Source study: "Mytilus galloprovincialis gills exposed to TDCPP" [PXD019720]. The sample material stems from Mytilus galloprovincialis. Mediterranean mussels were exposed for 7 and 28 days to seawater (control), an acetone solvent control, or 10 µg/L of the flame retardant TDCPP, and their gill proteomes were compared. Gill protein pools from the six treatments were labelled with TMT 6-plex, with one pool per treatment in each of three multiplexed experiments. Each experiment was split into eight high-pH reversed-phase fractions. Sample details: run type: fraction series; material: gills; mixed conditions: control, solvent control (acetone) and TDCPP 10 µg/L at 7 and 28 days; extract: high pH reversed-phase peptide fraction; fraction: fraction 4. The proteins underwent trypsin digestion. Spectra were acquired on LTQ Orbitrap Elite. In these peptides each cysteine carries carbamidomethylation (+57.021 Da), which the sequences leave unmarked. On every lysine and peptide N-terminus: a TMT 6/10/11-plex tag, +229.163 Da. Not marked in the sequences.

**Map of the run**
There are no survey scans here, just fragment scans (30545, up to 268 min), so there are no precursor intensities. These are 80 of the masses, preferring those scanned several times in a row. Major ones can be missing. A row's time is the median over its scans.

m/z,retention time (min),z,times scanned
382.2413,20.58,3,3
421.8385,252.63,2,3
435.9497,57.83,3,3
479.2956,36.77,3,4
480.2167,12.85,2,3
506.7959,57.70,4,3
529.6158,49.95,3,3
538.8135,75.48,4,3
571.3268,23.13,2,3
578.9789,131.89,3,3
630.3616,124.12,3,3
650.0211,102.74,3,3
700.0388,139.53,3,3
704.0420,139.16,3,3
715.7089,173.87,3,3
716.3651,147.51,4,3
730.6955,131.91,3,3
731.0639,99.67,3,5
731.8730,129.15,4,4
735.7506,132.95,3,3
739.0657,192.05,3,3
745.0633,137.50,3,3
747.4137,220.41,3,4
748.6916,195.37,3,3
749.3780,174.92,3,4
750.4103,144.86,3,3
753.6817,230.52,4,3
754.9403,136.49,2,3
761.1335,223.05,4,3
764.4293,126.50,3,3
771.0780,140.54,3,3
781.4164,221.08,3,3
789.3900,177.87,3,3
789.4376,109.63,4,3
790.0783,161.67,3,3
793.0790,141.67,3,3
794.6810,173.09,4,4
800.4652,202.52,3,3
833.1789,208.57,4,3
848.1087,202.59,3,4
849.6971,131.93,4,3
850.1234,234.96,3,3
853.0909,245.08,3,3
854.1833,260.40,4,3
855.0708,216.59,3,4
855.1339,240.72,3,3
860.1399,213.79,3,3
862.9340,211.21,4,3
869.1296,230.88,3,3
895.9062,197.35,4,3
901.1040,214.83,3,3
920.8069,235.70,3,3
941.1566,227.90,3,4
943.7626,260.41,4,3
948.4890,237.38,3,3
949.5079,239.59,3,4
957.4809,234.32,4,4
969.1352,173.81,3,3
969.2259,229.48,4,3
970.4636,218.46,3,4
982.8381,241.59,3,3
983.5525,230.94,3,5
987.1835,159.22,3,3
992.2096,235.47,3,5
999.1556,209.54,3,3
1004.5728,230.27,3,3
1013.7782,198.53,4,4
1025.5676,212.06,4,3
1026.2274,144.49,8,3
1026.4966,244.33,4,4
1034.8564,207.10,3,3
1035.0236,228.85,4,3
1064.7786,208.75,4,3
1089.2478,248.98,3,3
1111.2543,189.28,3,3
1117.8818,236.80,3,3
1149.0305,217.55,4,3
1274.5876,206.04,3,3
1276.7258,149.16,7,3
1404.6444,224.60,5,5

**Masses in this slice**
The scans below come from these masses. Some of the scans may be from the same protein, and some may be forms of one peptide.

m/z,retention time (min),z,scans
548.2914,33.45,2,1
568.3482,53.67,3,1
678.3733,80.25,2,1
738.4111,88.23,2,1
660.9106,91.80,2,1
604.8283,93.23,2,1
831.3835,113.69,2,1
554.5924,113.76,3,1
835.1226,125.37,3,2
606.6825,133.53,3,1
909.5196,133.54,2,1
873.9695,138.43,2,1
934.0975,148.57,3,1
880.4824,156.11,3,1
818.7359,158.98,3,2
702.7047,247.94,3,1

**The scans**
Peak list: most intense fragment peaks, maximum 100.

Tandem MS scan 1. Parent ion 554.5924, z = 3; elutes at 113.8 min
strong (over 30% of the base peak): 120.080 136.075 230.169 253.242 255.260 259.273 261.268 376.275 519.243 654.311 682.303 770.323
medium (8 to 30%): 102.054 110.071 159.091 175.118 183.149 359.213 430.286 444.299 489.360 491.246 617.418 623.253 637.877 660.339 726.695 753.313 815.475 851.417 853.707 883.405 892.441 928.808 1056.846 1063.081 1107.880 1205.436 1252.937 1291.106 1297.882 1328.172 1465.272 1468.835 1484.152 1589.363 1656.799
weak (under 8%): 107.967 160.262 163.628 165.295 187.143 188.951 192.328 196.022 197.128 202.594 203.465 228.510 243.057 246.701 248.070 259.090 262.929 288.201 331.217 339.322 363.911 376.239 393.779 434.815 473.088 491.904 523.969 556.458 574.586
Matched peaks: 102.054 imm E; 120.080 imm F; 136.075 imm Y; 175.118 y1; 230.169 cleaved tag; 331.217 a1; 359.213 b1; 491.246 a2; 519.243 b2; 623.253 y5; 654.311 a3; 682.303 b3; 770.323 y6; 883.405 y7; 892.441 b5
Interpretation: ECYPLFSCSNR (high, 99%)

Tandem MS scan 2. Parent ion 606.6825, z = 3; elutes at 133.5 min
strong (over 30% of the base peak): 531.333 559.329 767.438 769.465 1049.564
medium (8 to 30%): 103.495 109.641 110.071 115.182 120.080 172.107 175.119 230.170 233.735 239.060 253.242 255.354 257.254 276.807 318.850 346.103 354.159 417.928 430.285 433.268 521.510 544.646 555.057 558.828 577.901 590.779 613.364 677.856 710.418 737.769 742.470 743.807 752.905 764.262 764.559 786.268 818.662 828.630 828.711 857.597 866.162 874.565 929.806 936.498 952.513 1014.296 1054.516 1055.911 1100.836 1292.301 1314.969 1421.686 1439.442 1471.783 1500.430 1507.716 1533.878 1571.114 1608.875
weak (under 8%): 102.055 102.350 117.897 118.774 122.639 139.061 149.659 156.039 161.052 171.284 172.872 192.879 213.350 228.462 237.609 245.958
Matched peaks: 102.055 imm E; 175.119 y1; 230.170 cleaved tag; 430.285 b2; 531.333 a3; 559.329 b3; 613.364 y5; 710.418 y6; 767.438 y7; 769.465 b5; 952.513 y9; 1049.564 y10
Interpretation: ISEPLPGQGPPELVR (high, 99%)

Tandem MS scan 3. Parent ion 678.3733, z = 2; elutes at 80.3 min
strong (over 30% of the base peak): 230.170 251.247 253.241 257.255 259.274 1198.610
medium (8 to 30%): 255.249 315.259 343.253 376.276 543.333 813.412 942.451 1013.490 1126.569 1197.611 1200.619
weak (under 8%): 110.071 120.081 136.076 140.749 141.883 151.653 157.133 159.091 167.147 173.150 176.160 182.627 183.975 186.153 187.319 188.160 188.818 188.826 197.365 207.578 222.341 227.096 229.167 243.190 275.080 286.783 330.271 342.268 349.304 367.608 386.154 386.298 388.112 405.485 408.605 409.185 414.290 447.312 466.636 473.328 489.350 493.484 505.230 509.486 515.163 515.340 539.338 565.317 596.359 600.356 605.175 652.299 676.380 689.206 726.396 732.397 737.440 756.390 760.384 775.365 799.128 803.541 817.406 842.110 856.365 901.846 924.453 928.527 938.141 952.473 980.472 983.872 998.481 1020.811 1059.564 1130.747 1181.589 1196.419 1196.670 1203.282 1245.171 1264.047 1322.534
Matched peaks: 136.076 imm Y; 230.170 cleaved tag; 315.259 a1; 343.253 b1; 376.276 y1; 386.298 a2; 414.290 b2; 515.340 a3; 539.338 y2; 543.333 b3; 596.359 y3; 600.356 b4; 756.390 y4; 760.384 b5; 813.412 y5; 817.406 b6; 942.451 y6; 952.473 a7; 980.472 b7; 1013.490 y7
Interpretation: IAEGCGYK (high, 99%)

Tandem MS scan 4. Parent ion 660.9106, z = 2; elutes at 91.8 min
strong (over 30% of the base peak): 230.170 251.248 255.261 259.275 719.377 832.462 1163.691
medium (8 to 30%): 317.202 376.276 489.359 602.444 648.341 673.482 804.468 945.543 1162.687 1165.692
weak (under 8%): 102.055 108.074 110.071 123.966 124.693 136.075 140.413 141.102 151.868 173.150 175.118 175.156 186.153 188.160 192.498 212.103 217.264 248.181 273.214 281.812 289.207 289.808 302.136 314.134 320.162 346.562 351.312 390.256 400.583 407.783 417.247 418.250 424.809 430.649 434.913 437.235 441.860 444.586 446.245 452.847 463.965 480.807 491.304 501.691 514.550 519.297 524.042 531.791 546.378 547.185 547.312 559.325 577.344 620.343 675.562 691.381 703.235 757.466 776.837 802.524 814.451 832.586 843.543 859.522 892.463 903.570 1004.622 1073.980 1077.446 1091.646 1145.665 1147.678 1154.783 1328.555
Matched peaks: 102.055 imm E; 230.170 cleaved tag; 289.207 a1; 302.136 internal-TEA; 317.202 b1; 376.276 y1; 390.256 a2; 418.250 b2; 489.359 y2; 491.304 a3; 519.297 b3; 602.444 y3; 620.343 a4; 648.341 b4; 673.482 y4; 691.381 a5; 719.377 b5; 802.524 y5; 804.468 a6; 814.451 b6-H2O; 832.462 b6; 903.570 y6; 945.543 b7; 1004.622 y7
Interpretation: STTEALIK (high, 99%)

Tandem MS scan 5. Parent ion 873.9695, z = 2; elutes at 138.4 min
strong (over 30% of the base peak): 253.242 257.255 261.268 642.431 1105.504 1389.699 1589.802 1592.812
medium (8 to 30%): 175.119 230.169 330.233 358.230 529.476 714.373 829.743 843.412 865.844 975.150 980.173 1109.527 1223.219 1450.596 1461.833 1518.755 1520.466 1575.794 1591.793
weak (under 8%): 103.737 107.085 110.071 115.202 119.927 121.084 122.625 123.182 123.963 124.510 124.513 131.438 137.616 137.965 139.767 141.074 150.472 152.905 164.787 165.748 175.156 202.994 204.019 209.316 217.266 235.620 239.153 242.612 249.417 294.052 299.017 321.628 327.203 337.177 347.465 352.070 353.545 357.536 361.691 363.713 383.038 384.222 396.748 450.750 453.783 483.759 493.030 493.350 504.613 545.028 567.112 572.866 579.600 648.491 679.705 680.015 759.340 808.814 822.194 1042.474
Matched peaks: 175.119 y1; 230.169 cleaved tag; 330.233 a1; 358.230 b1; 642.431 y5; 714.373 b5; 843.412 b6; 1105.504 b8; 1389.699 y12
Interpretation: QGGNQEFDLQLIR (low, 45%) / other (low, 55%)

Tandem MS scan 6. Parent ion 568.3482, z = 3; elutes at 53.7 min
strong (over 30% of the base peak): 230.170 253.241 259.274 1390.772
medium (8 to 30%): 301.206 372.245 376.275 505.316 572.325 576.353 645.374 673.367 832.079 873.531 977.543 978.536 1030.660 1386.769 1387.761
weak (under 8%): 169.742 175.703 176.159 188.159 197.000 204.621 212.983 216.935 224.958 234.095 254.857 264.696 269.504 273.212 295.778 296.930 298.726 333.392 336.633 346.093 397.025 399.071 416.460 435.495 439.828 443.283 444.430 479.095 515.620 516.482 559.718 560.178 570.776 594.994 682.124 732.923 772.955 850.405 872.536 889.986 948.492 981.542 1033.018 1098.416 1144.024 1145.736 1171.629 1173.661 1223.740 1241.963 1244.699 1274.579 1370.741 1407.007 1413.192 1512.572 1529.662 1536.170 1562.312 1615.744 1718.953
Matched peaks: 230.170 cleaved tag; 273.212 a1; 301.206 b1; 372.245 b2; 376.275 y1; 443.283 b3; 505.316 y2; 572.325 b4; 576.353 y3; 645.374 a5; 673.367 b5; 1030.660 y5
Interpretation: AAAETPKAEK (fairly high, 90%)

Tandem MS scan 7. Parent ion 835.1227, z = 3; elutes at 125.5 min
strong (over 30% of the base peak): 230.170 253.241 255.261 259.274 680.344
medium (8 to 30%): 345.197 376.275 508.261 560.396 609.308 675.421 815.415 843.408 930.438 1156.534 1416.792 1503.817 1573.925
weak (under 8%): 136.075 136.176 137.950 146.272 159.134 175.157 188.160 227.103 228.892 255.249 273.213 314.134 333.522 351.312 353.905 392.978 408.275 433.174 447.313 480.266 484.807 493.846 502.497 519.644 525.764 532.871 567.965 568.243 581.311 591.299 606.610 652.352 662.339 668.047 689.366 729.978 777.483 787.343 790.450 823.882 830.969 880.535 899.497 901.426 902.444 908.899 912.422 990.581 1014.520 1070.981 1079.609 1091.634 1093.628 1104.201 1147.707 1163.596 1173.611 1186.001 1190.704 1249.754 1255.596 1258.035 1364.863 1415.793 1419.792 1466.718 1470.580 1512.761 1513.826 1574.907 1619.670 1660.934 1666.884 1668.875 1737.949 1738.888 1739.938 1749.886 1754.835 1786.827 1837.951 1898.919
Matched peaks: 136.075 imm Y; 230.170 cleaved tag; 314.134 internal-SPE; 345.197 b1; 376.275 y1; 447.313 y2; 480.266 a2; 508.261 b2; 560.396 y3; 581.311 a3; 591.299 b3-H2O; 609.308 b3; 652.352 a4; 662.339 b4-H2O; 675.421 y4; 680.344 b4; 689.366 internal-TKDD; 790.450 y5; 815.415 a5; 843.408 b5; 899.497 internal-PEVTKD; 902.444 a6; 912.422 b6-H2O; 930.438 b6; 1147.707 y6; 1156.534 b8; 1255.596 b9; 1573.925 y10
Interpretation: DYTAYSPEVTKDDLAK (high, 99%)

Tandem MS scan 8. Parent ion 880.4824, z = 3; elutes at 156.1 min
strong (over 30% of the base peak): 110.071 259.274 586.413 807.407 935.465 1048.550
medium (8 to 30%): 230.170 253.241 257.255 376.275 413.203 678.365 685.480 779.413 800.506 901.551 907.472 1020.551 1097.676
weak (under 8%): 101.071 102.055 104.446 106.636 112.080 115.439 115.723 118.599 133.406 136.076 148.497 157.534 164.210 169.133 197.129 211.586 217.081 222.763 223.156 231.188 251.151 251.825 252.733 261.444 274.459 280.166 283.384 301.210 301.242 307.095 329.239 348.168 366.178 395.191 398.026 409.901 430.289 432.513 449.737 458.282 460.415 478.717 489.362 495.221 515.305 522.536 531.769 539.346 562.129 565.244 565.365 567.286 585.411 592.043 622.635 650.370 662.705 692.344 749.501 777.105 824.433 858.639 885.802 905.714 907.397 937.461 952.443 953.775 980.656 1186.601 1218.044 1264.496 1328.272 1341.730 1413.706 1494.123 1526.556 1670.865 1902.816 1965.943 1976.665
Matched peaks: 101.071 imm Q; 102.055 imm E; 110.071 imm H; 136.076 imm Y; 169.133 internal-PV-CO; 197.129 internal-PV; 217.081 internal-TD; 223.156 internal-LH-CO; 230.170 cleaved tag; 251.151 internal-LH; 301.242 a1; 329.239 b1; 366.178 internal-HLD; 376.275 y1; 413.203 internal-PVTD; 430.289 a2; 458.282 b2; 489.362 y2; 495.221 internal-HLDE; 515.305 b3; 586.413 y3; 650.370 a4; 678.365 b4; 685.480 y4; 779.413 a5; 800.506 y5; 807.407 b5; 901.551 y6; 907.472 a6; 935.465 b6; 1020.551 a7; 1048.550 b7; 1097.676 y8; 1413.706 b10
Interpretation: VEGYEQLHLDEPVTDVPLK (high, 99%)

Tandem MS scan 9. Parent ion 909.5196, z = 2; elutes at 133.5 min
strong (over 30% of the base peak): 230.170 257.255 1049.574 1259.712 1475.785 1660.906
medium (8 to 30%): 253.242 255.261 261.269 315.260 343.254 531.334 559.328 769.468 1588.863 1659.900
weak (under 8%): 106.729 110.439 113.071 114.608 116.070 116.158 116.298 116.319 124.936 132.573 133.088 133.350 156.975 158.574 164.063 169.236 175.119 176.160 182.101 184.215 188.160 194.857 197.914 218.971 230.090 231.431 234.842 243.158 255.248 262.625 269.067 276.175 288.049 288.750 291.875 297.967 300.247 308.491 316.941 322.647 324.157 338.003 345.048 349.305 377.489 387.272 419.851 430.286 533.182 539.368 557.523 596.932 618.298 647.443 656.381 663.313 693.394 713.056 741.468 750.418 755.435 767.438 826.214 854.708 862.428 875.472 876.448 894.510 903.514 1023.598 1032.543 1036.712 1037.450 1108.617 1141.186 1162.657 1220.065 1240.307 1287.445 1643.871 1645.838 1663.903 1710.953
Same neutral mass as scan 2, at another charge and at about the same time. The peaks in common include scan 2's b2, b3, b5, y1, y7 and y10.
Matched peaks: 175.119 y1; 230.170 cleaved tag; 315.260 a1; 324.157 internal-PPE; 343.254 b1; 387.272 y3; 430.286 b2; 531.334 a3; 559.328 b3; 656.381 b4; 693.394 y6-NH3; 741.468 a5; 750.418 y7-NH3; 767.438 y7; 769.468 b5; 1032.543 y10-NH3; 1049.574 y10; 1108.617 b9; 1162.657 y11; 1259.712 y12; 1475.785 y14
Interpretation: ISEPLPGQGPPELVR (high, 99%)

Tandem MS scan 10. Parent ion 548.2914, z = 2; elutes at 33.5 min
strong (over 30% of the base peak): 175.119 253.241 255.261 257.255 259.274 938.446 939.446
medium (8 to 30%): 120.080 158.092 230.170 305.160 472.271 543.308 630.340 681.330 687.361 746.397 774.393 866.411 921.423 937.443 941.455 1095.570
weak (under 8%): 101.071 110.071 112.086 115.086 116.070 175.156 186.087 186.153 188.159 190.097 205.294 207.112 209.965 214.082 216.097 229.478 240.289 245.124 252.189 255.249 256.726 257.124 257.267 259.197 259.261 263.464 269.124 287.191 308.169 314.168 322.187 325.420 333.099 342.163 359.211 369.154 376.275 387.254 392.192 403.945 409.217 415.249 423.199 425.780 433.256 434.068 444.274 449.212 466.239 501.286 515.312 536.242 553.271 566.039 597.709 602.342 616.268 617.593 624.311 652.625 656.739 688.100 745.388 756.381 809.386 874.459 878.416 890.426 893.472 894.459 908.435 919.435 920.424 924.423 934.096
Matched peaks: 101.071 imm Q; 112.086 imm R-NH3; 120.080 imm F; 158.092 y1-NH3; 175.119 y1; 216.097 internal-GAS; 230.170 cleaved tag; 257.124 internal-QGA; 259.197 a1; 287.191 b1; 305.160 y2-NH3; 322.187 y2; 387.254 a2; 392.192 y3-NH3; 409.217 y3; 415.249 b2; 444.274 a3; 449.212 y4-NH3; 466.239 y4; 472.271 b3; 515.312 a4; 536.242 y5-NH3; 543.308 b4; 553.271 y5; 602.342 a5; 624.311 y6; 630.340 b5; 681.330 y7; 687.361 b6; 746.397 a7; 756.381 b7-H2O; 774.393 b7; 809.386 y8; 1095.570 precursor
Interpretation: GQGASGSFR (high, 99%)

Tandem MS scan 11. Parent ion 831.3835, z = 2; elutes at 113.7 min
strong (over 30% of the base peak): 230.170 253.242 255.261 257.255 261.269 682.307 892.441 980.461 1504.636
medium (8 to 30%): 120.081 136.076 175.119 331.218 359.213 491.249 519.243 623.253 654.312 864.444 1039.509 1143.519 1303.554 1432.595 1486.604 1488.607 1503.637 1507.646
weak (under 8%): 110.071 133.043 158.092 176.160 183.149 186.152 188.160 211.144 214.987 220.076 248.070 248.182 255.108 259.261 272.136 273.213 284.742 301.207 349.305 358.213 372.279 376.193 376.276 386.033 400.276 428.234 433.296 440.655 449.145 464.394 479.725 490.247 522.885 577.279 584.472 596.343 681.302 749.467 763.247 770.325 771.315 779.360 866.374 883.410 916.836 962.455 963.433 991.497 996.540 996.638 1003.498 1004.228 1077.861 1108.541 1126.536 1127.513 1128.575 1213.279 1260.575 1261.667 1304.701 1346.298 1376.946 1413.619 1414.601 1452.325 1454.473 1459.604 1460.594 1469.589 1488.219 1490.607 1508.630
Same neutral mass as scan 1, in a different charge state and at about the same time. The peaks in common include that scan's b1, b2, b3, b5, y1, y5, y6 and y7.
Matched peaks: 120.081 imm F; 133.043 imm C(cam); 136.076 imm Y; 158.092 y1-NH3; 175.119 y1; 230.170 cleaved tag; 272.136 y2-NH3; 331.218 a1; 358.213 internal-PLF; 359.213 b1; 376.193 y3; 449.145 internal-SCSN; 491.249 a2; 519.243 b2; 623.253 y5; 654.312 a3; 682.307 b3; 770.325 y6; 779.360 b4; 864.444 a5; 866.374 y7-NH3; 883.410 y7; 892.441 b5; 962.455 y8-H2O; 963.433 y8-NH3; 980.461 y8; 1039.509 b6; 1108.541 b7-H2O; 1126.536 b7; 1143.519 y9; 1303.554 y10
Interpretation: ECYPLFSCSNR (high, 99%)

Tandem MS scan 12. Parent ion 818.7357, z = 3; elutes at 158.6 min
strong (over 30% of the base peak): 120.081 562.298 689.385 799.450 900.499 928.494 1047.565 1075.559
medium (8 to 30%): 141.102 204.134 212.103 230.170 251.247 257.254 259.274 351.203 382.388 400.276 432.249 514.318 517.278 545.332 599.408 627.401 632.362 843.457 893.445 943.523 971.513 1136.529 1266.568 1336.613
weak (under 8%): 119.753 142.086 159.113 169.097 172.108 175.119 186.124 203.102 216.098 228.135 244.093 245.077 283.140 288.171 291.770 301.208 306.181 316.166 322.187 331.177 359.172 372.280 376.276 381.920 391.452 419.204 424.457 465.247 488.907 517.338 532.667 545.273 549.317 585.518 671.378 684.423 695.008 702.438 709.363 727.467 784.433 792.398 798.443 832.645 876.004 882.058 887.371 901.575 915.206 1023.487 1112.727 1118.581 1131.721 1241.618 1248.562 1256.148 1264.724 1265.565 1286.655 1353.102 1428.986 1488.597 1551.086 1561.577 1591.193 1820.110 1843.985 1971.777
Matched peaks: 120.081 imm F; 175.119 y1; 212.103 internal-GPG; 230.170 cleaved tag; 283.140 internal-PGQ; 301.208 b1; 322.187 y2; 419.204 y3-NH3; 432.249 b2; 517.338 a3; 545.332 b3; 549.317 y4; 632.362 b4; 671.378 b5-H2O; 689.385 b5; 792.398 y6; 843.457 b7; 893.445 y7; 943.523 a8; 971.513 b8; 1118.581 b9; 1136.529 y9; 1248.562 y10-NH3; 1265.565 y10; 1266.568 y10 M+1; 1336.613 y11
Interpretation: AMLSGPGQFAENETNEINFR (high, 99%)

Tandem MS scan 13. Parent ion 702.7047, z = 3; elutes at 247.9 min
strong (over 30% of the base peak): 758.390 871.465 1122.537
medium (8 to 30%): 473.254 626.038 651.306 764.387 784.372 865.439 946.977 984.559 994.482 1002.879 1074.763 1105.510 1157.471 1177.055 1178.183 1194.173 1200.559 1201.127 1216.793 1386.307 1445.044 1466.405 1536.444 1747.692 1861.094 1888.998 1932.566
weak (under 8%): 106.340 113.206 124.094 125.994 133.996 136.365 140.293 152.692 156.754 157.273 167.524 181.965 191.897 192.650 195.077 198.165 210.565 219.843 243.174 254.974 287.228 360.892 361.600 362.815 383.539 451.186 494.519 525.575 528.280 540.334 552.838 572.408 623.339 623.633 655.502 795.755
Matched peaks: 473.254 b2; 651.306 y5; 758.390 b5; 764.387 y6; 865.439 y7; 871.465 b6; 984.559 b7; 994.482 y8; 1105.510 y9-NH3; 1122.537 y9
Interpretation: ENIGDLIQETLEAFER (high, 99%)

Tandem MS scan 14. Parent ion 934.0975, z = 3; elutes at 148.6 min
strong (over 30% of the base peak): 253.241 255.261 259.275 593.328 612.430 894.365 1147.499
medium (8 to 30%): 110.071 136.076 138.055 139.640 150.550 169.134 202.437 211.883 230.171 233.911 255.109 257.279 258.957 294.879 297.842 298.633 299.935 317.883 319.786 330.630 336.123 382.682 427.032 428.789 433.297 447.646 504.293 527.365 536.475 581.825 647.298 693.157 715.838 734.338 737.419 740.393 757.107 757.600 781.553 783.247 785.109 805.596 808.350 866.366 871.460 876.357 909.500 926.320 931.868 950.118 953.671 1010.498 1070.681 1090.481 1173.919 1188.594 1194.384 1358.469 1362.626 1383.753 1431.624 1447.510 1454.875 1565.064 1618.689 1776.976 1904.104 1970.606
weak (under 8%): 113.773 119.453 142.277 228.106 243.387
Matched peaks: 136.076 imm Y; 230.171 cleaved tag; 433.297 y2; 593.328 y3; 647.298 b3; 734.338 b4; 740.393 y4; 866.366 a5; 876.357 b5-H2O; 894.365 b5; 1090.481 b7; 1147.499 b8; 1188.594 y8; 1431.624 b11-H2O
Interpretation: QCESCPVGSQSYYN[Deamidated]GLFCGK (fairly high, 90%)

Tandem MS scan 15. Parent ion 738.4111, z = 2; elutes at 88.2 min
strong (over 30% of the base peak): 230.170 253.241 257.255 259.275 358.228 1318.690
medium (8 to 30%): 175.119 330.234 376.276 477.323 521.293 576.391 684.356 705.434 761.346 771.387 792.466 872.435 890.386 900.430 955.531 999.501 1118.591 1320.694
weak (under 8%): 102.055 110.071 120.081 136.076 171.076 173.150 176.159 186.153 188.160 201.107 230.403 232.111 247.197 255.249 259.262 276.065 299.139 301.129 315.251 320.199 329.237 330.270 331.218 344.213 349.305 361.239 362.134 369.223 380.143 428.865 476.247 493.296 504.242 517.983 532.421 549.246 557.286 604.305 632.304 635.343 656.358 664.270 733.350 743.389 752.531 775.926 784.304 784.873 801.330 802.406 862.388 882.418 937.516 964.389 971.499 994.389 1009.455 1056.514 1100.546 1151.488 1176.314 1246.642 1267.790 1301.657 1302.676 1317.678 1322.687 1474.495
Matched peaks: 102.055 imm E; 136.076 imm Y; 230.170 cleaved tag; 330.234 a1; 344.213 y4-H2O++; 358.228 b1; 362.134 internal-YSE-H2O; 376.276 y1; 380.143 internal-YSE; 477.323 y2; 493.296 a2; 521.293 b2; 576.391 y3; 656.358 a3; 684.356 b3; 705.434 y4; 743.389 a4; 771.387 b4; 792.466 y5; 872.435 a5; 882.418 b5-H2O; 900.430 b5; 937.516 y6-H2O; 955.531 y6; 971.499 a6; 999.501 b6; 1100.546 b7; 1118.591 y7
Interpretation: QYYSEVTK (high, 99%)

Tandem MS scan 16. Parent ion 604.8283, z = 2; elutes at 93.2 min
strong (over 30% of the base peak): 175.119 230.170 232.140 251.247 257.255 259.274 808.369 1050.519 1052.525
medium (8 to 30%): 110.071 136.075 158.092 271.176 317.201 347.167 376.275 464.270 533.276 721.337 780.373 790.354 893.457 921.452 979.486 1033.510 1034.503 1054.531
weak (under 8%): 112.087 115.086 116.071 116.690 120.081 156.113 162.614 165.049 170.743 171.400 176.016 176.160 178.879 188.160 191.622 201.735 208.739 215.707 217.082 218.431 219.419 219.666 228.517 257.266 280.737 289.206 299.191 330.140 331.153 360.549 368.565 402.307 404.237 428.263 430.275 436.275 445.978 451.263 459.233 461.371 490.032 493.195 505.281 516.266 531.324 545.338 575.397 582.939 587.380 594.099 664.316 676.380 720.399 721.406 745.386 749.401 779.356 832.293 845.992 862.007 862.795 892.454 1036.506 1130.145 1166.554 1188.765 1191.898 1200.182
Matched peaks: 112.087 imm R-NH3; 158.092 y1-NH3; 175.119 y1; 230.170 cleaved tag; 271.176 y2-NH3; 289.206 a1; 317.201 b1; 404.237 b2; 505.281 a3; 533.276 b3; 545.338 y5; 664.316 b4; 676.380 y6; 721.337 b5; 780.373 a6; 790.354 b6-H2O; 808.369 b6; 892.454 y8; 893.457 a7; 921.452 b7
Interpretation: SSEMGSILR (high, 99%)

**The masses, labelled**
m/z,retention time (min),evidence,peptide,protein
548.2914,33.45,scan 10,GQGASGSFR,Histone H1/5 (A0A8B6ETA9)
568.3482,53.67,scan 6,AAAETPKAEK,Histone H1/5 (A0A8B6ETA9)
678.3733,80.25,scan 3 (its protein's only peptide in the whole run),IAEGCGYK,2-hydroxyacyl-CoA lyase 2 (A0A3L5TSE4) (rests on one peptide)
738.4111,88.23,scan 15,QYYSEVTK,Link domain-containing protein (A0A8B6BRW7)
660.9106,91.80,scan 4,STTEALIK,Heat shock 70 kDa protein (A0A8B6ET28)
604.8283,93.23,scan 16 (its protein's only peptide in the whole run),SSEMGSILR,Uncharacterized protein (A0A8B6CHD2) (rests on one peptide)
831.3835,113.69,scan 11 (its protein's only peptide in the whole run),ECYPLFSCSNR,DUF19 domain-containing protein (A0A8B6DBC4) (rests on one peptide)
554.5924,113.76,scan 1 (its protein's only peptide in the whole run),ECYPLFSCSNR,DUF19 domain-containing protein (A0A8B6DBC4) (rests on one peptide)
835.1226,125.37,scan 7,DYTAYSPEVTKDDLAK,Link domain-containing protein (A0A8B6BRW7)
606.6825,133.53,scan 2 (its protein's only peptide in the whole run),ISEPLPGQGPPELVR,Cystatin domain-containing protein (A0A8B6CU16) (rests on one peptide)
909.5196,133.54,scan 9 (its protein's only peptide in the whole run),ISEPLPGQGPPELVR,Cystatin domain-containing protein (A0A8B6CU16) (rests on one peptide)
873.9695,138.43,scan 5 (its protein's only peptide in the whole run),QGGNQEFDLQLIR (only a guess),"Protocadherin Fat 4 (A0A8B6DLH2), if the peptide is right (rests on one peptide)"
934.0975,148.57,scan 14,QCESCPVGSQSYYN[Deamidated]GLFCGK,Link domain-containing protein (A0A8B6BRW7)
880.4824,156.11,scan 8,VEGYEQLHLDEPVTDVPLK,Link domain-containing protein (A0A8B6BRW7)
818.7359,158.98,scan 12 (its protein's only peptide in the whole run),AMLSGPGQFAENETNEINFR,Elongin-C (A0A8B6HJS6) (rests on one peptide)
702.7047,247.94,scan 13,ENIGDLIQETLEAFER,Uncharacterized protein (A0A8B6ES13)

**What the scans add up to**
- Scans 6 and 10: 2 peptides of Histone H1/5 (MGAL_10B007301, A0A8B6ETA9). These scans cover residues 117-125 and 193-202 of its 204 residues.
- Scans 7, 8, 14 and 15: 4 peptides of Link domain-containing protein (MGAL_10B058414, A0A8B6BRW7). These scans cover residues 566-581, 904-922 and 962-989 of its 1078 residues.